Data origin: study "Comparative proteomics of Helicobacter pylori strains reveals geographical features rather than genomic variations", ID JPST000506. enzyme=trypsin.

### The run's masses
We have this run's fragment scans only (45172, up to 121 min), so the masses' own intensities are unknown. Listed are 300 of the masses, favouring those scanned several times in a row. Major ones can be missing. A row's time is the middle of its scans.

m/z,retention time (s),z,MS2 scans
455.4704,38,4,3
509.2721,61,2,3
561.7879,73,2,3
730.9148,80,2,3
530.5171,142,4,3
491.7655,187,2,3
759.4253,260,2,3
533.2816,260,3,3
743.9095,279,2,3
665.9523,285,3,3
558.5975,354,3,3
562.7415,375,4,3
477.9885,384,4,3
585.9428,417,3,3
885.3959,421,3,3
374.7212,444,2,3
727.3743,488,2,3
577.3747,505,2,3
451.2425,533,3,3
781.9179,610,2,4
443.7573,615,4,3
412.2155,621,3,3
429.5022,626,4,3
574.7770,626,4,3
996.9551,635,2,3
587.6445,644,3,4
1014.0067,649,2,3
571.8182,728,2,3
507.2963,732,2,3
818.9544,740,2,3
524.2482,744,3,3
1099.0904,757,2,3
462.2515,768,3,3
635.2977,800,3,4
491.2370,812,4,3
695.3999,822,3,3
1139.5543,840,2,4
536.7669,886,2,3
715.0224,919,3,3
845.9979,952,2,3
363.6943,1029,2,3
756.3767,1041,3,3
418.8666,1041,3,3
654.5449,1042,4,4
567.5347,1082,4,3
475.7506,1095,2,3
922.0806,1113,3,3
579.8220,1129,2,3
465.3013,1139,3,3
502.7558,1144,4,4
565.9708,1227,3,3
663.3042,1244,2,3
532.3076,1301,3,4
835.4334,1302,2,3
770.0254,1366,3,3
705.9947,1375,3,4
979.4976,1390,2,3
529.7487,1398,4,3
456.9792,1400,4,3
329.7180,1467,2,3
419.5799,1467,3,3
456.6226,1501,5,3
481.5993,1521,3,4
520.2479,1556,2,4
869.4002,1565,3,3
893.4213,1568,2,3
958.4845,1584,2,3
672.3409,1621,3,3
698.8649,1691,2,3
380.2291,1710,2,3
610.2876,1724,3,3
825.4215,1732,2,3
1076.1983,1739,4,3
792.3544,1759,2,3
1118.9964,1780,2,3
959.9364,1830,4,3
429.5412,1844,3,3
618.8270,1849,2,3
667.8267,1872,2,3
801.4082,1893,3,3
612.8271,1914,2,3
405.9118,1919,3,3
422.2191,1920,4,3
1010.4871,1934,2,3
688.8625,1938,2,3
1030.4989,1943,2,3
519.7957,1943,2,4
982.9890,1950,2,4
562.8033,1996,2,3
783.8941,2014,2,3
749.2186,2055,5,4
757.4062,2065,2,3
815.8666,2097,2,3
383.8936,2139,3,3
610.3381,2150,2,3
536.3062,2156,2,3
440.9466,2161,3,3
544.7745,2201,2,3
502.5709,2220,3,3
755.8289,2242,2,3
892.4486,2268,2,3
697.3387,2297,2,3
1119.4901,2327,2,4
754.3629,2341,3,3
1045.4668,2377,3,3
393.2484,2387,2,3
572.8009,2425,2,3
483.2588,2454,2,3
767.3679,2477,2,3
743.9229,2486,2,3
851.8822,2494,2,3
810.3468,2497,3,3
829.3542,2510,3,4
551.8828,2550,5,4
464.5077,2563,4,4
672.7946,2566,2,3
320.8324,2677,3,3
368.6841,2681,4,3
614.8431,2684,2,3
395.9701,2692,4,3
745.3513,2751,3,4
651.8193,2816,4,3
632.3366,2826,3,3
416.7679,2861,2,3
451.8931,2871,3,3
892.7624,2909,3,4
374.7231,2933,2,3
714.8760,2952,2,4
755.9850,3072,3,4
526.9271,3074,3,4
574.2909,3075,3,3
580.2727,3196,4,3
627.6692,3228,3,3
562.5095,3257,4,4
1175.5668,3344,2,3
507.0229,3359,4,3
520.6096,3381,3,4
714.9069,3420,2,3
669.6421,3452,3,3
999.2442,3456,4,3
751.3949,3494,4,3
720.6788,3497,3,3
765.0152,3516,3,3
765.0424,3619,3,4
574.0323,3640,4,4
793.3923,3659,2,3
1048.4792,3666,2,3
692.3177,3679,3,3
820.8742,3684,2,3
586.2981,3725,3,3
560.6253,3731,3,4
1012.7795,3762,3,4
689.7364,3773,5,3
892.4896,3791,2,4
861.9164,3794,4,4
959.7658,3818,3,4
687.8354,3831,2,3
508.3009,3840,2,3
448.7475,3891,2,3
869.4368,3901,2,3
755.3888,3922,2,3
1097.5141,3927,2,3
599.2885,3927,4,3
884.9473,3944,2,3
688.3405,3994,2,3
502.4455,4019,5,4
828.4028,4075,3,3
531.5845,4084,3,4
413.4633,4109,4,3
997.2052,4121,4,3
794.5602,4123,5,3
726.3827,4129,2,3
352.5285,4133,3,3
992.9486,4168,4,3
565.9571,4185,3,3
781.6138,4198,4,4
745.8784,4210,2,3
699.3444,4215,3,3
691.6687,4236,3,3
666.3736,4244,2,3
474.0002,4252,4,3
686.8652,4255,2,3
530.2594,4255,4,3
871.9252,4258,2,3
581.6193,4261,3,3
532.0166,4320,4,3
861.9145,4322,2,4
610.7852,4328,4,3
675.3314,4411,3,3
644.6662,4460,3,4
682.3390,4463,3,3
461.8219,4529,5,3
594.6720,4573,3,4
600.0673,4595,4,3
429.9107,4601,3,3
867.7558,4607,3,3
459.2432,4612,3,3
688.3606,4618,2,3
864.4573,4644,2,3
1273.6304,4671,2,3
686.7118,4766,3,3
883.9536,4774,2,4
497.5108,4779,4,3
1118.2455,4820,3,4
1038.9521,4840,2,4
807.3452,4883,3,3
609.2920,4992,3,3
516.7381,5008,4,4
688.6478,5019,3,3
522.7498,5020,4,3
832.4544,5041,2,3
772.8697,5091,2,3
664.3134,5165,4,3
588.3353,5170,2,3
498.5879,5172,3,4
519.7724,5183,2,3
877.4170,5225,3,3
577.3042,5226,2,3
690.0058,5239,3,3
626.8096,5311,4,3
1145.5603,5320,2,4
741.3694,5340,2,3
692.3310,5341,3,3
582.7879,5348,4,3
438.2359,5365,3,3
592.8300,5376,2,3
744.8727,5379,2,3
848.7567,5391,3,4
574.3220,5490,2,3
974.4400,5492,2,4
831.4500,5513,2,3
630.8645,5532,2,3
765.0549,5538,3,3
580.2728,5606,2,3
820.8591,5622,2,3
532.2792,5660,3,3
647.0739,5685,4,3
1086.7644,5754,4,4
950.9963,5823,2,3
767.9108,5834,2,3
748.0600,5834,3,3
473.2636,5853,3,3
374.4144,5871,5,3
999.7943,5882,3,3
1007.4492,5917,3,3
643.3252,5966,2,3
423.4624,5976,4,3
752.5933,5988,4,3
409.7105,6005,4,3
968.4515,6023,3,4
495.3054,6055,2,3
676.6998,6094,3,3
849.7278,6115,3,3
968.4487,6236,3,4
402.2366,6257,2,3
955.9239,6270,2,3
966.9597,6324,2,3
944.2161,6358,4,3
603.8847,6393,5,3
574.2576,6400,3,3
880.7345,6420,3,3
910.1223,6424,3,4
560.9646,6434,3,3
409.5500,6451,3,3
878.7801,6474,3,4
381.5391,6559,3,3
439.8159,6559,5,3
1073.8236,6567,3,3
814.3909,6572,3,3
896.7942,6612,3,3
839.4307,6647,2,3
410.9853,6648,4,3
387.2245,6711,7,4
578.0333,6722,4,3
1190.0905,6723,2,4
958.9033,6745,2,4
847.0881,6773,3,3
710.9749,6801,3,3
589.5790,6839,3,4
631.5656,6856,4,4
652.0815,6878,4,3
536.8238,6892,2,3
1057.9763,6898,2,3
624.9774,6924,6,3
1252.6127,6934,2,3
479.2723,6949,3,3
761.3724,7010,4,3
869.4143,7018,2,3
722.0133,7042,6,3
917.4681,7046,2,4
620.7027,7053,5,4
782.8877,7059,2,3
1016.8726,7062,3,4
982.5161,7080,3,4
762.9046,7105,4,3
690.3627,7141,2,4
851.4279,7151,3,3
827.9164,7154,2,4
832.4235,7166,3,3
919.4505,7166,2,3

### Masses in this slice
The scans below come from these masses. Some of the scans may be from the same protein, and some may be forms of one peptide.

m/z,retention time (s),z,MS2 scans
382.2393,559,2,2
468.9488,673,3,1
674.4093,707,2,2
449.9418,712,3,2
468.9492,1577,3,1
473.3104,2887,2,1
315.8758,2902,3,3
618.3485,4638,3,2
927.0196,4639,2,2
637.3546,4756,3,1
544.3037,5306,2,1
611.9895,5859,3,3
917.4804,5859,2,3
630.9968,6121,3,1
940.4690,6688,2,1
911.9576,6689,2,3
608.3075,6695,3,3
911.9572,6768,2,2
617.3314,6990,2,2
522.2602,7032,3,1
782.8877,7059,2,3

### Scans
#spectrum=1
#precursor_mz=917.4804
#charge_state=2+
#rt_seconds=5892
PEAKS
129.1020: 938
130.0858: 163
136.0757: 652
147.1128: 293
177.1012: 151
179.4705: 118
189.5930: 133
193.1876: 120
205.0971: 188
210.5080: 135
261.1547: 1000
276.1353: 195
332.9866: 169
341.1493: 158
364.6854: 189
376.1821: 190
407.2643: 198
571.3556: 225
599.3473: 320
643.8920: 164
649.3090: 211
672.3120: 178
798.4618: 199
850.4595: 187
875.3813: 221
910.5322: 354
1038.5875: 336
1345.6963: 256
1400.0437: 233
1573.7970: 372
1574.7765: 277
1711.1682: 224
Candidates, best first:
* IRESLPTIQFC[Carbamidomethyl]IDNK, confident
Protein: Phosphoglycerate kinase (pgk, Q9ZJP1)
Annotated peaks:
y(1)-H2O 129.1020
y(1)-NH3 130.0858
y(1) 147.1128
y(2) 261.1547
y(3) 376.1821
a(5) 571.3556
b(5) 599.3473
b(8) 910.5322
b(9) 1038.5875
b(11) 1345.6963
b(13) 1573.7970

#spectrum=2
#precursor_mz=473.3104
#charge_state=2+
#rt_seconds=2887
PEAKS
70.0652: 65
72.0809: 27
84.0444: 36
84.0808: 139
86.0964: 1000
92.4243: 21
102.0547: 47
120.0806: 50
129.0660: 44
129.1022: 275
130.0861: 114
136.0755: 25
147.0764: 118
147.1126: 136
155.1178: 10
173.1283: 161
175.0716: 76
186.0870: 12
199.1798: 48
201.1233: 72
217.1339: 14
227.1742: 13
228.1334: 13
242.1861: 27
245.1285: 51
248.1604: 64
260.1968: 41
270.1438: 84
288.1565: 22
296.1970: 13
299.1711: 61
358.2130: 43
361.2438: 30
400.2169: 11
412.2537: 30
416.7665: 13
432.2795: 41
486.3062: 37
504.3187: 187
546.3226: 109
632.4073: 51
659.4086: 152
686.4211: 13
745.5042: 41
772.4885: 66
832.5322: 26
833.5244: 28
Candidates, best first:
* LSLKPFLK, confident
Protein: Phosphoglycerate kinase (pgk, Q9ZJP1)
Annotated peaks:
immonium P 70.0652
immonium K-NH3 84.0808
immonium L/I 86.0964
immonium F 120.0806
y(1)-H2O 129.1022
y(1)-NH3 130.0861
y(1) 147.1126
a(2) 173.1283
b(2) 201.1233
int(PF-CO) 217.1339
y(2)-H2O 242.1861
int(PF) 245.1285
y(2) 260.1968
b(3)-H2O 296.1970
int(PFL) 358.2130
y(7)++ 416.7665
y(4)-H2O 486.3062
y(4) 504.3187
y(5) 632.4073
b(6) 686.4211
y(6) 745.5042
y(7) 832.5322
Probably co-isolated: SSLLNALTK (2+), giving b(2) 175.0716, y(2) 248.1604, b(3) 288.1565, y(3) 361.2438, y(4) 432.2795, y(5) 546.3226, y(6) 659.4086, y(7) 772.4885

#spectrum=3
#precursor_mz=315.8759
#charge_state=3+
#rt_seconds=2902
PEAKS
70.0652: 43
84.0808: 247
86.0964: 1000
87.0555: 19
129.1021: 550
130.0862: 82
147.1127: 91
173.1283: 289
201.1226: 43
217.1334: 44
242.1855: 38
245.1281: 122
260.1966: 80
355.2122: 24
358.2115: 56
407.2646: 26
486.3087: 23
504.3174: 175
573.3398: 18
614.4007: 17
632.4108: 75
Same neutral mass as scan 2, at another charge and at about the same time. The peaks in common include scan 2's b(2), y(1), y(2), y(4) and y(5).
Candidates, best first:
* LSLKPFLK, confident
Protein: Phosphoglycerate kinase (pgk, Q9ZJP1)
Annotated peaks:
immonium P 70.0652
immonium K-NH3 84.0808
immonium L/I 86.0964
y(1)-H2O 129.1021
y(1)-NH3 130.0862
y(1) 147.1127
a(2) 173.1283
b(2) 201.1226
int(PF-CO) 217.1334
y(2)-H2O 242.1855
int(PF) 245.1281
y(2) 260.1966
int(PFL) 358.2115
y(3) 407.2646
y(4)-H2O 486.3087
y(4) 504.3174
y(5) 632.4108

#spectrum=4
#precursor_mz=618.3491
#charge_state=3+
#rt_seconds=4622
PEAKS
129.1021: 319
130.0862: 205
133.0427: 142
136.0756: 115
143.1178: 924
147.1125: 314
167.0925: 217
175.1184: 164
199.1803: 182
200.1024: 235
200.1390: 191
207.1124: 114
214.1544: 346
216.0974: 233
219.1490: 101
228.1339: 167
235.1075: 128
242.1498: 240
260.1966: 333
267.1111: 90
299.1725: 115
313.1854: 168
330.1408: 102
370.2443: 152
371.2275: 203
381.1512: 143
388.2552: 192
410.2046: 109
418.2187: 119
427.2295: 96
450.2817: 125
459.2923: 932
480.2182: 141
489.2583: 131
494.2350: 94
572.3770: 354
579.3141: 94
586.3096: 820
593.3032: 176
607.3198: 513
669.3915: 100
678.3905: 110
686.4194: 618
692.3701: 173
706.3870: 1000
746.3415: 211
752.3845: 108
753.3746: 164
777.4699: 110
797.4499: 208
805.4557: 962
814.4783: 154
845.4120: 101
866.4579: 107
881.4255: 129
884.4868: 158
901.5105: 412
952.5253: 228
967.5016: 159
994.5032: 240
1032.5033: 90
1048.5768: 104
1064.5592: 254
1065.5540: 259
Candidates, best first:
* LLNHEVVFSQNIAQLK, confident
Protein: Phosphoglycerate kinase (pgk, Q9ZJP1)
Annotated peaks:
y(1)-H2O 129.1021
y(1)-NH3 130.0862
y(1) 147.1125
a(2) 199.1803
int(AQ) 200.1024
int(LN-CO) 200.1390
int(FS-CO) 207.1124
int(QL-CO) 214.1544
int(SQ) 216.0974
int(LN) 228.1339
int(FS) 235.1075
int(QL) 242.1498
y(2) 260.1966
int(HE) 267.1111
int(NIA) 299.1725
int(IAQ) 313.1854
int(SQN) 330.1408
y(3)-H2O 370.2443
y(3)-NH3 371.2275
int(NHE) 381.1512
y(3) 388.2552
int(QNIA) 427.2295
y(4) 459.2923
int(NHEV) 480.2182
int(LNHE) 494.2350
y(5) 572.3770
b(5) 607.3198
y(6)-NH3 669.3915
a(6) 678.3905
y(6) 686.4194
b(6) 706.3870
y(7)-NH3 797.4499
b(7) 805.4557
y(7) 814.4783
y(8)-NH3 884.4868
y(8) 901.5105
b(8) 952.5253
y(9) 1048.5768

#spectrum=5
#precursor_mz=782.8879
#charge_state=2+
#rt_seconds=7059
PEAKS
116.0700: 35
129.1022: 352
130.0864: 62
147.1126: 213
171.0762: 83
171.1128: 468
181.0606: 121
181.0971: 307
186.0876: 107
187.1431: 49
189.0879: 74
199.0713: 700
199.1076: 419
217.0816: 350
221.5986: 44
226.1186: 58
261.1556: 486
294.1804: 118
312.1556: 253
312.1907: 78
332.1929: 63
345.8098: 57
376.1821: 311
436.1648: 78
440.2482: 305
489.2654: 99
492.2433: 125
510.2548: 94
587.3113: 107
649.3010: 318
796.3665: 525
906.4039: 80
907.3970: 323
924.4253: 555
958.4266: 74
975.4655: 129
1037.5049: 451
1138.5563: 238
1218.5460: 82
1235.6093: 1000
Against scan 1, this peptide measures about 269.19 Da lighter. Shared peaks include that scan's y(1), y(2) and y(3).
Candidates, best first:
* ESLPTIQFC[Carbamidomethyl]IDNK, confident
Protein: Phosphoglycerate kinase (pgk, Q9ZJP1)
Annotated peaks:
y(1)-H2O 129.1022
y(1)-NH3 130.0864
y(1) 147.1126
int(PT-CO) 171.1128
int(PT-H2O) 181.0971
a(2) 189.0879
b(2)-H2O 199.0713
int(PT) 199.1076
b(2) 217.0816
y(2) 261.1556
int(LPT-H2O) 294.1804
b(3)-H2O 312.1556
int(LPT) 312.1907
y(3) 376.1821
int(QFC[Carbamidomethyl]) 436.1648
int(PTIQ) 440.2482
y(4) 489.2654
b(5)-H2O 510.2548
y(5) 649.3010
y(6) 796.3665
y(7)-NH3 907.3970
y(7) 924.4253
y(8) 1037.5049
y(9) 1138.5563
y(10) 1235.6093

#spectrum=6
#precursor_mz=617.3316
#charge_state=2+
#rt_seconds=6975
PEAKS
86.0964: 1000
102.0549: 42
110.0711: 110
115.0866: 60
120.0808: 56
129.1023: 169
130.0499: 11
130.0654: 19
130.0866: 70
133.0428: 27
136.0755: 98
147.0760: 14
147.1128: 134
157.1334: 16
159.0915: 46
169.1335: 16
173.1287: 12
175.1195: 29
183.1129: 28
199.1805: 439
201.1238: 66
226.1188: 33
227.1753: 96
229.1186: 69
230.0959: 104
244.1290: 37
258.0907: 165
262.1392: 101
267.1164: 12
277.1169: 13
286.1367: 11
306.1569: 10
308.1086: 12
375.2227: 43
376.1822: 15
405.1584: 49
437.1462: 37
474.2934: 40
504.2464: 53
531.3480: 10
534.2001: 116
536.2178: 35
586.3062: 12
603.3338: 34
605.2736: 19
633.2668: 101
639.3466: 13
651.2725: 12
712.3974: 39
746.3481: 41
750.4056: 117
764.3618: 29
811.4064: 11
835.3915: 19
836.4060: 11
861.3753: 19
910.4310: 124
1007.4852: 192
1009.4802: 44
Candidates, best first:
* ILPC[Carbamidomethyl]FEVLDK, confident
Protein: Phosphoglycerate kinase (pgk, Q9ZJP1)
Annotated peaks:
immonium L/I 86.0964
immonium E 102.0549
immonium F 120.0808
y(1)-H2O 129.1023
y(1)-NH3 130.0866
immonium C(cam) 133.0428
y(1) 147.1128
a(2) 199.1805
int(EV-CO) 201.1238
b(2) 227.1753
int(EV) 229.1186
int(PC[Carbamidomethyl]-CO) 230.0959
y(2)-H2O 244.1290
int(PC[Carbamidomethyl]) 258.0907
y(2) 262.1392
int(FE) 277.1169
int(C[Carbamidomethyl]F) 308.1086
y(3) 375.2227
int(PC[Carbamidomethyl]F) 405.1584
int(C[Carbamidomethyl]FE) 437.1462
y(4) 474.2934
y(8)++ 504.2464
int(PC[Carbamidomethyl]FE) 534.2001
int(C[Carbamidomethyl]FEV) 536.2178
y(5)-NH3 586.3062
y(5) 603.3338
int(PC[Carbamidomethyl]FEV) 633.2668
int(PC[Carbamidomethyl]FEVL) 746.3481
y(6) 750.4056
y(7) 910.4310
y(8) 1007.4852

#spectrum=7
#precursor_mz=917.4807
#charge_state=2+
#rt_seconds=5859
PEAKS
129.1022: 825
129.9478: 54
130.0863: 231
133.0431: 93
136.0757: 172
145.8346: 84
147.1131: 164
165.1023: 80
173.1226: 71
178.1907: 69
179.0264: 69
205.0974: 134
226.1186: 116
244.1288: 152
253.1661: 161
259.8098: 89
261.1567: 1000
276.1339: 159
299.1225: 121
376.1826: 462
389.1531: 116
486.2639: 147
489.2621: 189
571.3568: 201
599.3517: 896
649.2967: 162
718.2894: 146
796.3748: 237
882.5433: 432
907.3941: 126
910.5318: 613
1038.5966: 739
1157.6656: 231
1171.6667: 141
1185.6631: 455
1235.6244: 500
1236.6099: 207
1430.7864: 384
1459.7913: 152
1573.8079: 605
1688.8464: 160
The same precursor as scan 1. Shared peaks include scan 1's b(5), b(8), b(9), b(13), y(1), y(2) and y(3).
Candidates, best first:
* IRESLPTIQFC[Carbamidomethyl]IDNK, confident
Protein: Phosphoglycerate kinase (pgk, Q9ZJP1)
Annotated peaks:
y(1)-H2O 129.1022
y(1)-NH3 130.0863
immonium C(cam) 133.0431
y(1) 147.1131
y(2)-NH3 244.1288
b(2)-NH3 253.1661
y(2) 261.1567
int(QF) 276.1339
y(3) 376.1826
b(4) 486.2639
y(4) 489.2621
a(5) 571.3568
b(5) 599.3517
y(5) 649.2967
y(6) 796.3748
a(8) 882.5433
y(7)-NH3 907.3941
b(8) 910.5318
b(9) 1038.5966
a(10) 1157.6656
b(10) 1185.6631
y(10) 1235.6244
b(13) 1573.8079

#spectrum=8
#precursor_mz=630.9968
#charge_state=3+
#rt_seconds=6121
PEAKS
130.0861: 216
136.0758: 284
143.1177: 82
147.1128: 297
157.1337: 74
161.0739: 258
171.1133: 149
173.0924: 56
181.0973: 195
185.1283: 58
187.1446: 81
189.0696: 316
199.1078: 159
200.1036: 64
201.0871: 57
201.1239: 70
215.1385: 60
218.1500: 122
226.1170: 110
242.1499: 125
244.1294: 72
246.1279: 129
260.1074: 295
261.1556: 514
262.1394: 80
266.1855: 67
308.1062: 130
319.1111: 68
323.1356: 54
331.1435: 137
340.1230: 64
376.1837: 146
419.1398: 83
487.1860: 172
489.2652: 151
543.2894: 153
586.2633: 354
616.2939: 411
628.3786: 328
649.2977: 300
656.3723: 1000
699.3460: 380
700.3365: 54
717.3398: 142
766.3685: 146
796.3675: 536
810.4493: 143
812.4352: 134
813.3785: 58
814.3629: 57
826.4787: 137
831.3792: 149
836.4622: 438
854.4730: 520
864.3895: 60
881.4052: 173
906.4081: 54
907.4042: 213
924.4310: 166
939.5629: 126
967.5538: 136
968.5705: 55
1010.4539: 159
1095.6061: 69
Relative to scan 7, the neutral mass is about 57.02 Da heavier. The peaks in common include scan 7's y(1), y(2), y(3), y(4), y(5) and y(6). Moved by the same mass: that scan's b(4) to 543.2894, b(5) to 656.3723, b(8) to 967.5538, b(9) to 1095.6061.
Candidates, best first:
* [Carbamidomethyl]-IRESLPTIQFC[Carbamidomethyl]IDNK, likely
* IRE[Carbamidomethyl]SLPTIQFC[Carbamidomethyl]IDNK, unlikely
The fragments leave the site open.
Protein: Phosphoglycerate kinase (pgk, Q9ZJP1)
Annotated peaks for the first candidate:
y(1)-NH3 130.0861
a(1) 143.1177
y(1) 147.1128
b(1) 171.1133
int(PT-H2O) 181.0973
int(TI-CO) 187.1446
int(PT) 199.1078
int(SL) 201.1239
int(TI) 215.1385
int(IQ) 242.1499
y(2)-NH3 244.1294
y(2) 261.1556
int(FC[Carbamidomethyl]) 308.1062
y(3) 376.1837
y(4) 489.2652
b(4) 543.2894
a(5) 628.3786
y(5) 649.2977
b(5) 656.3723
y(6) 796.3675
a(7) 826.4787
b(7)-H2O 836.4622
b(7) 854.4730
y(7)-H2O 906.4081
y(7)-NH3 907.4042
y(7) 924.4310
a(8) 939.5629
b(8) 967.5538
b(9) 1095.6061

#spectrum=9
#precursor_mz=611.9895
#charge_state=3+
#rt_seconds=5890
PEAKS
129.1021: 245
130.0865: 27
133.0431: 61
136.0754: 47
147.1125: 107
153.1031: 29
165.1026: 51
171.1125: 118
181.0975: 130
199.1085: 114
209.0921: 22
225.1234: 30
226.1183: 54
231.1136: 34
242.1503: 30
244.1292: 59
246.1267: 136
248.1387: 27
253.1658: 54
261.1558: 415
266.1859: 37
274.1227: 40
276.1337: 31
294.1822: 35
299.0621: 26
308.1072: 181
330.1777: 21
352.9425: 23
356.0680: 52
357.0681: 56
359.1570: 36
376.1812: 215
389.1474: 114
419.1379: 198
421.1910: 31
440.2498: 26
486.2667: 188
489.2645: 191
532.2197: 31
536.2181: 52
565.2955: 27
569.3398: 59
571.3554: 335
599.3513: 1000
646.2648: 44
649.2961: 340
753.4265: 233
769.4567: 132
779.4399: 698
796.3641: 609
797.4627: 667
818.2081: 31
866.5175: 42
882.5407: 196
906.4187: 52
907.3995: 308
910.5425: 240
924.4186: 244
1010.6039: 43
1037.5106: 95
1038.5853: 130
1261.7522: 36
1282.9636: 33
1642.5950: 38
The same neutral mass as scan 7, in a different charge state. Recurring here: scan 7's b(8), b(9), y(1), y(2), y(3), y(4), y(5) and y(6).
Candidates, best first:
* IRESLPTIQFC[Carbamidomethyl]IDNK, confident
Protein: Phosphoglycerate kinase (pgk, Q9ZJP1)
Annotated peaks:
y(1)-H2O 129.1021
y(1)-NH3 130.0865
immonium C(cam) 133.0431
y(1) 147.1125
int(PT-CO) 171.1125
int(PT-H2O) 181.0975
int(PT) 199.1085
int(IQ) 242.1503
y(2)-NH3 244.1292
int(C[Carbamidomethyl]I-CO) 246.1267
int(QF-CO) 248.1387
b(2)-NH3 253.1658
y(2) 261.1558
int(C[Carbamidomethyl]I) 274.1227
int(QF) 276.1337
int(FC[Carbamidomethyl]) 308.1072
y(3)-NH3 359.1570
y(3) 376.1812
int(C[Carbamidomethyl]ID) 389.1474
int(FC[Carbamidomethyl]I) 421.1910
int(PTIQ) 440.2498
b(4) 486.2667
y(4) 489.2645
int(FC[Carbamidomethyl]ID) 536.2181
a(5) 571.3554
b(5) 599.3513
y(5) 649.2961
b(7)-H2O 779.4399
y(6) 796.3641
a(8) 882.5407
y(7)-H2O 906.4187
y(7)-NH3 907.3995
b(8) 910.5425
y(7) 924.4186
a(9) 1010.6039
y(8) 1037.5106
b(9) 1038.5853

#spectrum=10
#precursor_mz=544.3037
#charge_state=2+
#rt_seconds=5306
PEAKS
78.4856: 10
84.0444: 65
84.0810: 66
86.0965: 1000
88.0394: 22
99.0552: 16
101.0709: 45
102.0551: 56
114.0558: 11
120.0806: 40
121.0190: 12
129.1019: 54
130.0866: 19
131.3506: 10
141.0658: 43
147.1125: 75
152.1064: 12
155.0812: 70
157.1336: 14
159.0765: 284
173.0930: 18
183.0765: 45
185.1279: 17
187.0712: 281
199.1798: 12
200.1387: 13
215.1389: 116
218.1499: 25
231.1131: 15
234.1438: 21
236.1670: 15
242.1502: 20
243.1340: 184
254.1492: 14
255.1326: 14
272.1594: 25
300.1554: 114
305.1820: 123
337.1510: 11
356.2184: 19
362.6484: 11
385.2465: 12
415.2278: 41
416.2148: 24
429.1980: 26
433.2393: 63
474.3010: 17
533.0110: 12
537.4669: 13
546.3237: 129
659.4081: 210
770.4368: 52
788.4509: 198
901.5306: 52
Candidates, best first:
* DALELLQSAK, confident
Protein: Phosphoglycerate kinase (pgk, Q9ZJP1)
Annotated peaks:
immonium E-H2O 84.0444
immonium K-NH3 84.0810
immonium L/I 86.0965
a(1) 88.0394
immonium Q 101.0709
immonium E 102.0551
y(1)-H2O 129.1019
y(1)-NH3 130.0866
y(1) 147.1125
int(AL-CO) 157.1336
a(2) 159.0765
int(AL) 185.1279
b(2) 187.0712
y(2)-H2O 200.1387
int(LE-CO) 215.1389
y(2) 218.1499
int(LQ) 242.1502
int(LE) 243.1340
a(3) 272.1594
b(3) 300.1554
y(3) 305.1820
int(LEL) 356.2184
y(4)-H2O 415.2278
y(4)-NH3 416.2148
b(4) 429.1980
y(4) 433.2393
y(5) 546.3237
y(6) 659.4081
y(7)-H2O 770.4368
y(7) 788.4509
y(8) 901.5306

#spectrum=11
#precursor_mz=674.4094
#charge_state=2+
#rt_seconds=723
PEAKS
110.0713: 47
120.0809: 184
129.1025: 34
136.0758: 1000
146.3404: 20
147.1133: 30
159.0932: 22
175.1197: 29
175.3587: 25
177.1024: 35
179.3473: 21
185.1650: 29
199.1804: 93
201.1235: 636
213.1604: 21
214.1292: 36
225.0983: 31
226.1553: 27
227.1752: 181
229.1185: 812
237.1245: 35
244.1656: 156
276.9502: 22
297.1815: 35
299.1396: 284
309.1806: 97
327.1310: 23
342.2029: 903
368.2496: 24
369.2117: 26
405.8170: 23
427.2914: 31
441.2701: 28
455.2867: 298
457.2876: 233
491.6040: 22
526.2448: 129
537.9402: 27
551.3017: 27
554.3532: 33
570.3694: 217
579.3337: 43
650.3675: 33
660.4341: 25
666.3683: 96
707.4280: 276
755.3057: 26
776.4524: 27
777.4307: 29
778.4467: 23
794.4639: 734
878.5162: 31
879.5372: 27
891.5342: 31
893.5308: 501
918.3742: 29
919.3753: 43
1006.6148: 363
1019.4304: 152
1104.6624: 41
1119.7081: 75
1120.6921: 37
Candidates, best first:
* DIILVSHLGRPK, confident
Protein: Phosphoglycerate kinase (pgk, Q9ZJP1)
Annotated peaks:
immonium H 110.0713
y(1)-H2O 129.1025
y(1) 147.1133
int(LV-CO) 185.1650
int(II-CO) 199.1804
a(2) 201.1235
int(LV) 213.1604
int(GR) 214.1292
int(SH) 225.0983
y(2)-H2O 226.1553
int(II) 227.1752
b(2) 229.1185
y(2) 244.1656
b(3) 342.2029
a(4) 427.2914
b(4) 455.2867
y(4) 457.2876
b(5) 554.3532
y(5) 570.3694
y(6) 707.4280
y(7)-H2O 776.4524
y(7)-NH3 777.4307
b(7) 778.4467
y(7) 794.4639
b(8) 891.5342
y(8) 893.5308
y(9) 1006.6148
b(10) 1104.6624
y(10) 1119.7081

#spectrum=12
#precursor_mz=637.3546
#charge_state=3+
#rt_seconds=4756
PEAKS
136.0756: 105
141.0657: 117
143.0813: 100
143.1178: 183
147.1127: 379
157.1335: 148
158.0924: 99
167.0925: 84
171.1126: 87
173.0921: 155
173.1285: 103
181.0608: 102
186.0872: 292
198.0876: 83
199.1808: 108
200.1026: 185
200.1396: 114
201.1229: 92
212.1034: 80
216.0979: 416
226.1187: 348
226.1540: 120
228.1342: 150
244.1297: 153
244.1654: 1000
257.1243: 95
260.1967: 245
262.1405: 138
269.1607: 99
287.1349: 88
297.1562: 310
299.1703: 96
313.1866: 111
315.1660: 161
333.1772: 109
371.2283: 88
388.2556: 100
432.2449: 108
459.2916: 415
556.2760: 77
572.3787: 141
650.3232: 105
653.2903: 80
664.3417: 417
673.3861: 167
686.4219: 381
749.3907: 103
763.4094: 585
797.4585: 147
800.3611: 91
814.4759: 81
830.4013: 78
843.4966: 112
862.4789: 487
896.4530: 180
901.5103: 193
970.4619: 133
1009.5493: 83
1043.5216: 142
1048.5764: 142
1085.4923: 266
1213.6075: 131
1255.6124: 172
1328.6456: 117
Compared with scan 4, this peptide measures about 57.02 Da heavier. Shared peaks include that scan's y(2), y(3), y(4), y(5), y(6), y(7), y(8) and y(9). Moved by the same mass: scan 4's b(5) to 664.3417, b(6) to 763.4094, b(7) to 862.4789, b(8) to 1009.5493.
Candidates, best first:
* [Carbamidomethyl]-LLNHEVVFSQNIAQLK, likely
* LLNH[Carbamidomethyl]EVVFSQNIAQLK, unlikely
The fragments leave the site open.
Protein: Phosphoglycerate kinase (pgk, Q9ZJP1)
Annotated peaks for the first candidate:
a(1) 143.1178
y(1) 147.1127
b(1) 171.1126
y(2) 260.1967
int(NIA) 299.1703
int(IAQ) 313.1866
y(3)-NH3 371.2283
y(3) 388.2556
y(4) 459.2916
y(5) 572.3787
b(5) 664.3417
y(6) 686.4219
b(6) 763.4094
y(7)-NH3 797.4585
y(7) 814.4759
b(7) 862.4789
y(8) 901.5103
b(8) 1009.5493
y(9) 1048.5764

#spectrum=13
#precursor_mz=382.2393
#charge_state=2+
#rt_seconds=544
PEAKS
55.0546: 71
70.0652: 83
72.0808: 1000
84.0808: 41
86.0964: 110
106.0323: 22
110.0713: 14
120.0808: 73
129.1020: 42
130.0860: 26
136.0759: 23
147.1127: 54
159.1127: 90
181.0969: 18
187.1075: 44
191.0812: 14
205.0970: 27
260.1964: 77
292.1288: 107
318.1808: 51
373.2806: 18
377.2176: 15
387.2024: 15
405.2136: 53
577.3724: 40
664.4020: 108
Candidates, best first:
* VSGFLLK, confident
Protein: Phosphoglycerate kinase (pgk, Q9ZJP1)
Annotated peaks:
immonium V 72.0808
immonium K-NH3 84.0808
immonium L/I 86.0964
immonium F 120.0808
y(1)-H2O 129.1020
y(1)-NH3 130.0860
y(1) 147.1127
a(2) 159.1127
b(2) 187.1075
int(GF) 205.0970
y(2) 260.1964
int(SGF) 292.1288
int(GFL) 318.1808
y(3) 373.2806
int(SGFL) 405.2136
y(5) 577.3724
y(6) 664.4020

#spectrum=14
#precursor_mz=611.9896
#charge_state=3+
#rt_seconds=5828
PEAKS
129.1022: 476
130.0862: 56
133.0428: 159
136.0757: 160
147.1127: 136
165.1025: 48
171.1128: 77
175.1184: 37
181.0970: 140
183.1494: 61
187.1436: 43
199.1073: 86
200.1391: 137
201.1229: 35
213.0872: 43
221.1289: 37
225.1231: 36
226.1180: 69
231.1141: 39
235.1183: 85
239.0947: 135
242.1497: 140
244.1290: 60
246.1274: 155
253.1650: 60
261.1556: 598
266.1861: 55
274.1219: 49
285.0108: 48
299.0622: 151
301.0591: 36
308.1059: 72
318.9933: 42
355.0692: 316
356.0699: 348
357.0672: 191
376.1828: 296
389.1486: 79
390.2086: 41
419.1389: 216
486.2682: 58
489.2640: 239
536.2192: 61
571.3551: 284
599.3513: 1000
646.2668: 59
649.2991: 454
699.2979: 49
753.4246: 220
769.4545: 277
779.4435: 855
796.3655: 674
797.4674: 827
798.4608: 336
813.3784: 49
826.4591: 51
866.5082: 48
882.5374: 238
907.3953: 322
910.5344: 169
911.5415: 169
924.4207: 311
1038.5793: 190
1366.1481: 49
The same neutral mass as scan 7, at another charge. Recurring here: that scan's b(5), b(8), y(1), y(2), y(3), y(4), y(5) and y(6).
Candidates, best first:
* IRESLPTIQFC[Carbamidomethyl]IDNK, confident
Protein: Phosphoglycerate kinase (pgk, Q9ZJP1)
Annotated peaks:
y(1)-H2O 129.1022
y(1)-NH3 130.0862
immonium C(cam) 133.0428
y(1) 147.1127
int(PT-CO) 171.1128
int(PT-H2O) 181.0970
int(PT) 199.1073
int(SL) 201.1229
int(IQ) 242.1497
y(2)-NH3 244.1290
int(C[Carbamidomethyl]I-CO) 246.1274
b(2)-NH3 253.1650
y(2) 261.1556
int(C[Carbamidomethyl]I) 274.1219
int(FC[Carbamidomethyl]) 308.1059
y(3) 376.1828
int(C[Carbamidomethyl]ID) 389.1486
b(4) 486.2682
y(4) 489.2640
int(FC[Carbamidomethyl]ID) 536.2192
a(5) 571.3551
b(5) 599.3513
y(5) 649.2991
b(7)-H2O 779.4435
y(6) 796.3655
a(8) 882.5374
y(7)-NH3 907.3953
b(8) 910.5344
b(8) isotope 911.5415
y(7) 924.4207

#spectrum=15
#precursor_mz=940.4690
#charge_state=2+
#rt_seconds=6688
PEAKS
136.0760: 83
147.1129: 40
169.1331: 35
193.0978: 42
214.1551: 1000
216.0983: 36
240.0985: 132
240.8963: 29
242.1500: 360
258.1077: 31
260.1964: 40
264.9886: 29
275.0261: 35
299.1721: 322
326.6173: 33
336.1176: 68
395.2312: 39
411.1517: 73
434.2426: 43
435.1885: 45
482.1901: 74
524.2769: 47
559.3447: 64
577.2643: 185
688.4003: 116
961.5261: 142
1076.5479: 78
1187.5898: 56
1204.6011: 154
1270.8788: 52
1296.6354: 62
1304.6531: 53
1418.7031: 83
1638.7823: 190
Candidates, best first:
* [Carbamidomethyl]-ALGYDVQDSSVEDALIK, unlikely
* [Carbamidomethyl]-ALGYDVQDSSVEDALLK, unlikely
The sequence fits with Ile and with Leu.
Protein: a variant or close relative of Phosphoglycerate kinase (pgk, Q9ZJP1), if the peptide is right
Annotated peaks for the first candidate:
immonium Y 136.0760
y(1) 147.1129
a(2) 214.1551
b(2) 242.1500
y(2) 260.1964
b(3) 299.1721
int(GYD) 336.1176
int(GYDV) 435.1885
y(5) 559.3447
b(5) 577.2643
y(9) 961.5261
y(10) 1076.5479
y(11)-NH3 1187.5898
y(11) 1204.6011
y(13) 1418.7031
y(15) 1638.7823

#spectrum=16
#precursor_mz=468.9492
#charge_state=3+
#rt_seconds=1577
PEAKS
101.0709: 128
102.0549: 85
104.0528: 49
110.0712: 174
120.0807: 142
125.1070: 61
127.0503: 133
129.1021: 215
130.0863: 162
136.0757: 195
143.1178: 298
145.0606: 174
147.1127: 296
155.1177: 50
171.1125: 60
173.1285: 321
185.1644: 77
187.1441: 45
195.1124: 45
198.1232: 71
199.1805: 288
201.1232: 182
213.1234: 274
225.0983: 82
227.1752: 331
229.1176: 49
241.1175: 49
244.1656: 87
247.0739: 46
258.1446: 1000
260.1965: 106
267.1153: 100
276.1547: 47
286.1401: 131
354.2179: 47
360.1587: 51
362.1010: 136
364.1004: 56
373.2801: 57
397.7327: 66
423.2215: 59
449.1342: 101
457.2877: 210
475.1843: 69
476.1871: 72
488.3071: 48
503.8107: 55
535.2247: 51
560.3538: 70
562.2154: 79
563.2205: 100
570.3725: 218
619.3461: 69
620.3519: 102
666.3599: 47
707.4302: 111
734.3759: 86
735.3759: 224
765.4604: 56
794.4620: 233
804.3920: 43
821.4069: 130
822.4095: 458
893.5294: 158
Against scan 11, the neutral mass is about 57.02 Da heavier. Recurring here: that scan's y(1), y(2), y(4), y(5), y(6), y(7) and y(8). Moved by the same mass: that scan's b(2) to 286.1401.
Candidates, best first:
* [Carbamidomethyl]-DIILVSHLGRPK, possible
* D[Carbamidomethyl]IILVSHLGRPK, unlikely
The fragments leave the site open.
Protein: Phosphoglycerate kinase (pgk, Q9ZJP1), if the peptide is right
Annotated peaks for the first candidate:
immonium H 110.0712
y(1)-H2O 129.1021
y(1)-NH3 130.0863
a(1) 145.0606
y(1) 147.1127
y(2) 244.1656
a(2) 258.1446
b(2) 286.1401
y(6)++ 354.2179
y(7)++ 397.7327
y(4) 457.2877
y(9)++ 503.8107
y(10)++ 560.3538
y(5) 570.3725
y(6) 707.4302
y(7) 794.4620
y(8) 893.5294

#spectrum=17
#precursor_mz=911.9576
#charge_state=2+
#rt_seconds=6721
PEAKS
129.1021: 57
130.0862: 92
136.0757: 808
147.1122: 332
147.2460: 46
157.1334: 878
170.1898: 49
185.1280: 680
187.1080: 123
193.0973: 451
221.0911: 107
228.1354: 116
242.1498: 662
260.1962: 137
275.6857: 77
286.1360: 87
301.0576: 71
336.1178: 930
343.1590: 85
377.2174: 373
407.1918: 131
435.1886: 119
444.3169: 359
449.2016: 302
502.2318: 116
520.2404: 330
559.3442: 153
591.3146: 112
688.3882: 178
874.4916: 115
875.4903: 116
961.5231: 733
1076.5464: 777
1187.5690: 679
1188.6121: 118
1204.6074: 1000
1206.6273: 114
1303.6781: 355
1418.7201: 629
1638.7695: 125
Candidates, best first:
* ALGYDVQDSSVEDALIK, possible
* ALGYDVQDSSVEDALLK, possible
The sequence fits with Ile and with Leu.
Protein: a variant or close relative of Phosphoglycerate kinase (pgk, Q9ZJP1)
Annotated peaks for the first candidate:
y(1)-H2O 129.1021
y(1)-NH3 130.0862
immonium Y 136.0757
y(1) 147.1122
a(2) 157.1334
b(2) 185.1280
int(SV) 187.1080
int(GY-CO) 193.0973
int(GY) 221.0911
int(VQ) 228.1354
b(3) 242.1498
y(2) 260.1962
int(GYD) 336.1178
int(DVQ) 343.1590
int(GYDV) 435.1886
y(4) 444.3169
int(LGYD) 449.2016
b(5)-H2O 502.2318
b(5) 520.2404
y(5) 559.3442
y(6) 688.3882
y(8) 874.4916
y(8) isotope 875.4903
y(9) 961.5231
y(10) 1076.5464
y(11)-NH3 1187.5690
y(11) 1204.6074
y(12) 1303.6781
y(15) 1638.7695

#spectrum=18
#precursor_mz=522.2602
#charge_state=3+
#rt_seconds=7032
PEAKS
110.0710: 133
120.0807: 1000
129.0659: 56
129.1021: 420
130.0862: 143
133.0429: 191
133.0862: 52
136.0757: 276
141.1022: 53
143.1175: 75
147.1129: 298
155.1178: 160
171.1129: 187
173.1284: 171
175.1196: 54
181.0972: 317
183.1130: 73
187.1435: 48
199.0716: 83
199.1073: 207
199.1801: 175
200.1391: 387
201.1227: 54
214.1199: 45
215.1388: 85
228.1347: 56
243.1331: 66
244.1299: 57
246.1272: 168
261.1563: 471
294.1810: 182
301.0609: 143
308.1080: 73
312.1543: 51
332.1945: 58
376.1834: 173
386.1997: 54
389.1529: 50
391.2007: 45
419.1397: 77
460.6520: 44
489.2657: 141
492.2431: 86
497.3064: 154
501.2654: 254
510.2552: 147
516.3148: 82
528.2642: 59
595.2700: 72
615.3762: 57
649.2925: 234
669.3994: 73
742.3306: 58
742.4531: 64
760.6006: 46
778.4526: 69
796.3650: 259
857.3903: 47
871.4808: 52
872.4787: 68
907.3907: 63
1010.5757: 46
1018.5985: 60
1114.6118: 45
Same neutral mass as scan 5, in a different charge state and at about the same time. Shared peaks include scan 5's y(1), y(2), y(3), y(4), y(5) and y(6).
Candidates, best first:
* ESLPTIQFC[Carbamidomethyl]IDNK, confident
Protein: Phosphoglycerate kinase (pgk, Q9ZJP1)
Annotated peaks:
immonium F 120.0807
y(1)-H2O 129.1021
y(1)-NH3 130.0862
immonium C(cam) 133.0429
y(1) 147.1129
b(2)-H2O 199.0716
y(2)-NH3 244.1299
y(2) 261.1563
b(3)-H2O 312.1543
y(3) 376.1834
y(4) 489.2657
b(5)-H2O 510.2552
b(5) 528.2642
y(5) 649.2925
y(6) 796.3650
y(7)-NH3 907.3907

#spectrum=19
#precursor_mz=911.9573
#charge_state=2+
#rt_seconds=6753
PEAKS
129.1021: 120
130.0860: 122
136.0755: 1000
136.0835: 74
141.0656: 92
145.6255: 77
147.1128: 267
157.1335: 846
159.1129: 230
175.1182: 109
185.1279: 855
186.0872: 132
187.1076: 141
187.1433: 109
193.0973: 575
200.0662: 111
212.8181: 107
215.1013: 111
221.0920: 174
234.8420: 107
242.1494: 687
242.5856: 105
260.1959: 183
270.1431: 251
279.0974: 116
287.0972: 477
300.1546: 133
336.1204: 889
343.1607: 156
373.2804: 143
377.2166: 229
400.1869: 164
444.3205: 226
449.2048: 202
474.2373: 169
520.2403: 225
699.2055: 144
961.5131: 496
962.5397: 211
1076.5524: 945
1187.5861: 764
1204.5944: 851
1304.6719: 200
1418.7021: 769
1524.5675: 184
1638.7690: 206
Candidates, best first:
* ALGYDVQDSSVEDALIK, possible
* ALGYDVQDSSVEDALLK, possible
The sequence fits with Ile and with Leu.
Protein: a variant or close relative of Phosphoglycerate kinase (pgk, Q9ZJP1)
Annotated peaks for the first candidate:
y(1)-H2O 129.1021
y(1)-NH3 130.0860
immonium Y 136.0755
y(1) 147.1128
a(2) 157.1335
int(SV-CO) 159.1129
b(2) 185.1279
int(SV) 187.1076
int(GY-CO) 193.0973
int(DV) 215.1013
int(GY) 221.0920
b(3) 242.1494
y(2) 260.1959
int(YD) 279.0974
int(DAL) 300.1546
int(GYD) 336.1204
int(DVQ) 343.1607
y(3) 373.2804
y(4) 444.3205
int(LGYD) 449.2048
b(5) 520.2403
y(9) 961.5131
y(10) 1076.5524
y(11)-NH3 1187.5861
y(11) 1204.5944
y(13) 1418.7021
y(15) 1638.7690

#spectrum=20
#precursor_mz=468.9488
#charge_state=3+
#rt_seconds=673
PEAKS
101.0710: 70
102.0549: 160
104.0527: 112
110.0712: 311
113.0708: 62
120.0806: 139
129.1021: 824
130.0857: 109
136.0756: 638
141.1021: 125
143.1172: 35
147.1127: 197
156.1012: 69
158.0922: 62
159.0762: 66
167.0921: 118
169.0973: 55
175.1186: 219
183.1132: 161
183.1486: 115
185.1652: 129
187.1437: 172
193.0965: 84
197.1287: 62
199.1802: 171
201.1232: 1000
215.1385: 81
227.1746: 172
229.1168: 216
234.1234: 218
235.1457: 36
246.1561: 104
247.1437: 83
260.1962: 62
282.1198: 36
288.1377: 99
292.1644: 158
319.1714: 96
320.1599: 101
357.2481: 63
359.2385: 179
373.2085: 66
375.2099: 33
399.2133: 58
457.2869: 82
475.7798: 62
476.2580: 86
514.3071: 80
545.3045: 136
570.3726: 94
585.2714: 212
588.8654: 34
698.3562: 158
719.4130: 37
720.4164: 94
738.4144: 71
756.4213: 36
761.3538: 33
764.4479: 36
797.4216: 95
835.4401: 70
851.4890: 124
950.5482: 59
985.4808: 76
Against scan 11, the neutral mass is about 57.02 Da heavier. Recurring here: that scan's b(2), y(1), y(4) and y(5). Moved by the same mass: scan 11's y(6) to 764.4479, y(7) to 851.4890, y(8) to 950.5482.
Candidates, best first:
* DIILVSH[Carbamidomethyl]LGRPK, likely
Protein: Phosphoglycerate kinase (pgk, Q9ZJP1), if the peptide is right
Annotated peaks:
immonium H 110.0712
y(1)-H2O 129.1021
y(1)-NH3 130.0857
y(1) 147.1127
a(2) 201.1232
b(2) 229.1168
y(4) 457.2869
y(8)++ 475.7798
y(5) 570.3726
y(10)++ 588.8654
y(6) 764.4479
y(7) 851.4890
y(8) 950.5482

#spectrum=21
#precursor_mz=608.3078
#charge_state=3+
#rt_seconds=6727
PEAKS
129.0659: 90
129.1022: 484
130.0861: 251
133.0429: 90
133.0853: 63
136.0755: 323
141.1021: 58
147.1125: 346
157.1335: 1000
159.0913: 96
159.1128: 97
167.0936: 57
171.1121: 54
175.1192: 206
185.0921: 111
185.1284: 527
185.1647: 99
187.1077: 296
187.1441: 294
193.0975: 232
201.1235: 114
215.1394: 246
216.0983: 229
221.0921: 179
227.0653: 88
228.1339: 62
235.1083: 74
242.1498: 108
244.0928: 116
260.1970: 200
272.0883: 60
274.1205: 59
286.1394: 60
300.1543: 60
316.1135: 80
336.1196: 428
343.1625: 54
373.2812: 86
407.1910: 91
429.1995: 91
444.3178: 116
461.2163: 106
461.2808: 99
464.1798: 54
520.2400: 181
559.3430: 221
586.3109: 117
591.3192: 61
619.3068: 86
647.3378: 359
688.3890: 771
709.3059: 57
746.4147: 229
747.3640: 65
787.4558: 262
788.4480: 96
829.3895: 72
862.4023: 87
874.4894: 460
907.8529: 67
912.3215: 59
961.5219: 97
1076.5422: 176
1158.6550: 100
Candidates, best first:
* ALGYDVQDSSVEDALIK, possible
* ALGYDVQDSSVEDALLK, possible
The sequence fits with Ile and with Leu.
Protein: a variant or close relative of Phosphoglycerate kinase (pgk, Q9ZJP1)
Annotated peaks for the first candidate:
y(1)-H2O 129.1022
y(1)-NH3 130.0861
immonium Y 136.0755
y(1) 147.1125
a(2) 157.1335
int(SV-CO) 159.1128
int(LG) 171.1121
b(2) 185.1284
int(SV) 187.1077
y(3)++ 187.1441
int(GY-CO) 193.0975
int(QD-CO) 216.0983
int(GY) 221.0921
int(VQ) 228.1339
b(3) 242.1498
int(QD) 244.0928
y(2) 260.1970
int(DAL) 300.1543
int(EDA) 316.1135
int(GYD) 336.1196
int(DVQ) 343.1625
y(3) 373.2812
int(EDAL) 429.1995
y(4) 444.3178
b(5) 520.2400
y(5) 559.3430
b(6) 619.3068
y(6) 688.3890
b(7) 747.3640
y(7) 787.4558
b(8) 862.4023
y(8) 874.4894
y(9) 961.5219
y(10) 1076.5422

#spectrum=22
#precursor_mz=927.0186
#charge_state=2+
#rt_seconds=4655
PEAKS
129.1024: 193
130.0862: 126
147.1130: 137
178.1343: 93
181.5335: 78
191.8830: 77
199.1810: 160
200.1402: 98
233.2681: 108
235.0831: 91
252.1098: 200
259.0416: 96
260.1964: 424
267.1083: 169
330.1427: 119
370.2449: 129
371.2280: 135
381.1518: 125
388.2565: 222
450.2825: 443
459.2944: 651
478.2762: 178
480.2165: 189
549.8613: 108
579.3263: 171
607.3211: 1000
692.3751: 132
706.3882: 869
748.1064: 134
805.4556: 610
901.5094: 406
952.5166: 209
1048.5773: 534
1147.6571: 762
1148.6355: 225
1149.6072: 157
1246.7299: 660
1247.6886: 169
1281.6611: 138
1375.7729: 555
The same neutral mass as scan 4, at another charge. Shared peaks include scan 4's b(7), b(8), y(1), y(2), y(3), y(4), y(8) and y(9).
Candidates, best first:
* LLNHEVVFSQNIAQLK, confident
Protein: Phosphoglycerate kinase (pgk, Q9ZJP1)
Annotated peaks:
y(1)-H2O 129.1024
y(1)-NH3 130.0862
y(1) 147.1130
a(2) 199.1810
int(NH) 252.1098
y(2) 260.1964
int(HE) 267.1083
int(SQN) 330.1427
y(3)-H2O 370.2449
y(3)-NH3 371.2280
int(NHE) 381.1518
y(3) 388.2565
a(4) 450.2825
y(4) 459.2944
b(4) 478.2762
a(5) 579.3263
b(5) 607.3211
b(6) 706.3882
b(7) 805.4556
y(8) 901.5094
b(8) 952.5166
y(9) 1048.5773
y(10) 1147.6571
b(10)-H2O 1149.6072
y(11) 1246.7299
b(11) 1281.6611
y(12) 1375.7729

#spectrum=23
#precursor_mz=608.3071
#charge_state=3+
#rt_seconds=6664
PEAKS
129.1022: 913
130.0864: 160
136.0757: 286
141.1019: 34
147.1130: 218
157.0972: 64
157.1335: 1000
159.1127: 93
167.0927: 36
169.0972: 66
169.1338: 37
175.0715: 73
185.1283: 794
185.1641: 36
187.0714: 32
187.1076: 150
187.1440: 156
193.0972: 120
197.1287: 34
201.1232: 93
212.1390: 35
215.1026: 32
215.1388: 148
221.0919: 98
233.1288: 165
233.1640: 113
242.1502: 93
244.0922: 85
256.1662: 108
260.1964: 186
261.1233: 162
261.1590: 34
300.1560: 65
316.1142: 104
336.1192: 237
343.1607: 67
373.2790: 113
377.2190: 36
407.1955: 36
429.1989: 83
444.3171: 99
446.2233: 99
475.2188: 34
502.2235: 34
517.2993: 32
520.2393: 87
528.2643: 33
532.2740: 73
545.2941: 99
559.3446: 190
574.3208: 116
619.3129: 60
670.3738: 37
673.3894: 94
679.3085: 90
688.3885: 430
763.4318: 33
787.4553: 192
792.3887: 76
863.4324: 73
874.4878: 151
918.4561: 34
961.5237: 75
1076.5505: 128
Candidates, best first:
* ALGYDVQDSSVEDALIK, possible
* ALGYDVQDSSVEDALLK, possible
The sequence fits with Ile and with Leu.
Protein: a variant or close relative of Phosphoglycerate kinase (pgk, Q9ZJP1)
Annotated peaks for the first candidate:
y(1)-H2O 129.1022
y(1)-NH3 130.0864
immonium Y 136.0757
y(1) 147.1130
a(2) 157.1335
int(SV-CO) 159.1127
int(SV-H2O) 169.0972
int(SS) 175.0715
b(2) 185.1283
int(DA) 187.0714
int(SV) 187.1076
y(3)++ 187.1440
int(GY-CO) 193.0972
int(DV) 215.1026
int(GY) 221.0919
b(3) 242.1502
int(QD) 244.0922
y(2) 260.1964
int(DAL) 300.1560
int(EDA) 316.1142
int(GYD) 336.1192
int(DVQ) 343.1607
y(3) 373.2790
int(EDAL) 429.1989
y(4) 444.3171
b(5)-H2O 502.2235
b(5) 520.2393
y(5) 559.3446
b(6) 619.3129
y(6)-H2O 670.3738
y(6) 688.3885
y(7) 787.4553
y(8) 874.4878
y(9) 961.5237
y(10) 1076.5505

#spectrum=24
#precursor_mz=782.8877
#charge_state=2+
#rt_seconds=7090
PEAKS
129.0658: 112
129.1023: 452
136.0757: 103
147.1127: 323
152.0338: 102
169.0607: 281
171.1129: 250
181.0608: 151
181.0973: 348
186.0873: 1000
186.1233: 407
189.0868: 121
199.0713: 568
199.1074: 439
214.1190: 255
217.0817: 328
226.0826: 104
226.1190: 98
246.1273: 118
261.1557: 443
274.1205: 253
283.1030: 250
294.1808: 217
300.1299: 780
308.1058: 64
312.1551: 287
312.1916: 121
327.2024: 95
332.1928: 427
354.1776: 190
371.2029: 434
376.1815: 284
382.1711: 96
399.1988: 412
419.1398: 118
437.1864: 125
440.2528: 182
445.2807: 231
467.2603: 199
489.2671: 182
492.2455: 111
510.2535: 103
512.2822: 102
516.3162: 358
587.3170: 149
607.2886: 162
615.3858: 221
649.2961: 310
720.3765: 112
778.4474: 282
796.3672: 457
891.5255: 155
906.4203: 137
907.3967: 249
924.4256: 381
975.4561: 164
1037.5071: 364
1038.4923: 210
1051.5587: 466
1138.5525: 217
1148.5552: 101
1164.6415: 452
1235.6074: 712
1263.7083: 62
Same precursor as scan 5. Recurring here: that scan's y(3), y(4), y(5), y(6), y(7), y(8), y(9) and y(10).
Candidates, best first:
* ESLPTIQFC[Carbamidomethyl]IDNK, confident
Protein: Phosphoglycerate kinase (pgk, Q9ZJP1)
Annotated peaks:
y(1)-H2O 129.1023
y(1) 147.1127
a(2) 189.0868
b(2)-H2O 199.0713
b(2) 217.0817
y(2) 261.1557
int(LPT-H2O) 294.1808
b(3)-H2O 312.1551
int(LPT) 312.1916
y(3) 376.1815
int(PTIQ) 440.2528
y(4) 489.2671
b(5)-H2O 510.2535
int(PTIQF) 587.3170
y(5) 649.2961
y(6) 796.3672
y(7)-H2O 906.4203
y(7)-NH3 907.3967
y(7) 924.4256
y(8) 1037.5071
y(9) 1138.5525
y(10) 1235.6074
Probably co-isolated: GQNVIC[Carbamidomethyl]IYVAIGQK (2+), giving b(2) 186.0873, b(3) 300.1299, y(3) 332.1928, b(4) 399.1988, b(5) 512.2822, y(5) 516.3162, y(6) 615.3858, y(7) 778.4474, y(8) 891.5255, y(9) 1051.5587, y(10) 1164.6415, y(11) 1263.7083

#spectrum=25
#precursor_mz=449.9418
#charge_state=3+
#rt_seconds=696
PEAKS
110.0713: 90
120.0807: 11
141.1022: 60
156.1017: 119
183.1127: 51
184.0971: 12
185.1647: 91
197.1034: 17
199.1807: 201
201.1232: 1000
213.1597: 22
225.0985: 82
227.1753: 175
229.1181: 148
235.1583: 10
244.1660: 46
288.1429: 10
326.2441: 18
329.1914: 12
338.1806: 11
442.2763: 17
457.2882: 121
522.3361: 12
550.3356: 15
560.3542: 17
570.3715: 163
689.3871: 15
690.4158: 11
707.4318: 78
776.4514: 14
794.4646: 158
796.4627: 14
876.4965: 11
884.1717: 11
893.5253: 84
Same neutral mass as scan 11, in a different charge state and at about the same time. The peaks in common include that scan's b(2), y(2), y(4), y(5), y(6), y(7) and y(8).
Candidates, best first:
* DIILVSHLGRPK, confident
Protein: Phosphoglycerate kinase (pgk, Q9ZJP1)
Annotated peaks:
immonium H 110.0713
int(LV-CO) 185.1647
int(SH-CO) 197.1034
int(II-CO) 199.1807
a(2) 201.1232
int(LV) 213.1597
int(SH) 225.0985
int(II) 227.1753
b(2) 229.1181
y(2) 244.1660
int(ILV) 326.2441
int(SHL) 338.1806
y(4) 457.2882
y(10)++ 560.3542
y(5) 570.3715
y(6) 707.4318
y(7)-H2O 776.4514
y(7) 794.4646
y(8) 893.5253

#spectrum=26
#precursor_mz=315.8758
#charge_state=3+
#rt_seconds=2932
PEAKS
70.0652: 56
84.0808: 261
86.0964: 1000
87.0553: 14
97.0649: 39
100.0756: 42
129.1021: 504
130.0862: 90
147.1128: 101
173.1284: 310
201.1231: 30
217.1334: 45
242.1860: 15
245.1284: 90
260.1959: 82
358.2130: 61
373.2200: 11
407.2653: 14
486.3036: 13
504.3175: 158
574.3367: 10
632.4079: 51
The same precursor as scan 3. The peaks in common include that scan's b(2), y(1), y(2), y(3), y(4) and y(5).
Candidates, best first:
* LSLKPFLK, confident
Protein: Phosphoglycerate kinase (pgk, Q9ZJP1)
Annotated peaks:
immonium P 70.0652
immonium K-NH3 84.0808
immonium L/I 86.0964
y(1)-H2O 129.1021
y(1)-NH3 130.0862
y(1) 147.1128
a(2) 173.1284
b(2) 201.1231
int(PF-CO) 217.1334
y(2)-H2O 242.1860
int(PF) 245.1284
y(2) 260.1959
int(PFL) 358.2130
int(KPF) 373.2200
y(3) 407.2653
y(4)-H2O 486.3036
y(4) 504.3175
y(5) 632.4079

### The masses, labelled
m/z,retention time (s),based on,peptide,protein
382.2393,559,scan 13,VSGFLLK,pgk
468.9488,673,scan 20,DIILVSH[Carbamidomethyl]LGRPK (uncertain),"pgk, if the peptide is right"
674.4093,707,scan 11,DIILVSHLGRPK,pgk
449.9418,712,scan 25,DIILVSHLGRPK,pgk
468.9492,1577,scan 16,[Carbamidomethyl]-DIILVSHLGRPK (uncertain),"pgk, if the peptide is right"
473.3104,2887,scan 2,LSLKPFLK,pgk
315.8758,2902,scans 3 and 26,LSLKPFLK,pgk
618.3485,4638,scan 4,LLNHEVVFSQNIAQLK,pgk
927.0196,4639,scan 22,LLNHEVVFSQNIAQLK,pgk
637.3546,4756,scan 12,[Carbamidomethyl]-LLNHEVVFSQNIAQLK (site uncertain),pgk
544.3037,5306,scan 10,DALELLQSAK,pgk
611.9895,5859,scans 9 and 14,IRESLPTIQFC[Carbamidomethyl]IDNK,pgk
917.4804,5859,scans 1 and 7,IRESLPTIQFC[Carbamidomethyl]IDNK,pgk
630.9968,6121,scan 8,[Carbamidomethyl]-IRESLPTIQFC[Carbamidomethyl]IDNK (site uncertain),pgk
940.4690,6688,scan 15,[Carbamidomethyl]-ALGYDVQDSSVEDALIK (only a guess),"a variant or close relative of pgk, if the peptide is right"
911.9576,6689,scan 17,ALGYDVQDSSVEDALIK (I or L uncertain),a variant or close relative of pgk
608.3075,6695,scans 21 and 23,ALGYDVQDSSVEDALIK (I or L uncertain),a variant or close relative of pgk
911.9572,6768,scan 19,ALGYDVQDSSVEDALIK (I or L uncertain),a variant or close relative of pgk
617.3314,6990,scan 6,ILPC[Carbamidomethyl]FEVLDK,pgk
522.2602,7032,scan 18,ESLPTIQFC[Carbamidomethyl]IDNK,pgk
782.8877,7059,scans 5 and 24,ESLPTIQFC[Carbamidomethyl]IDNK,pgk

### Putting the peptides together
- Scans 1, 2, 3, 4, 5, 6, 7, 8, 9, 10, 11, 12, 13, 14, 17, 18, 19, 21, 22, 23, 24, 25 and 26: 9 peptides of Phosphoglycerate kinase (pgk, Q9ZJP1) or of its close relatives. Scans 15, 16 and 20 may belong here too.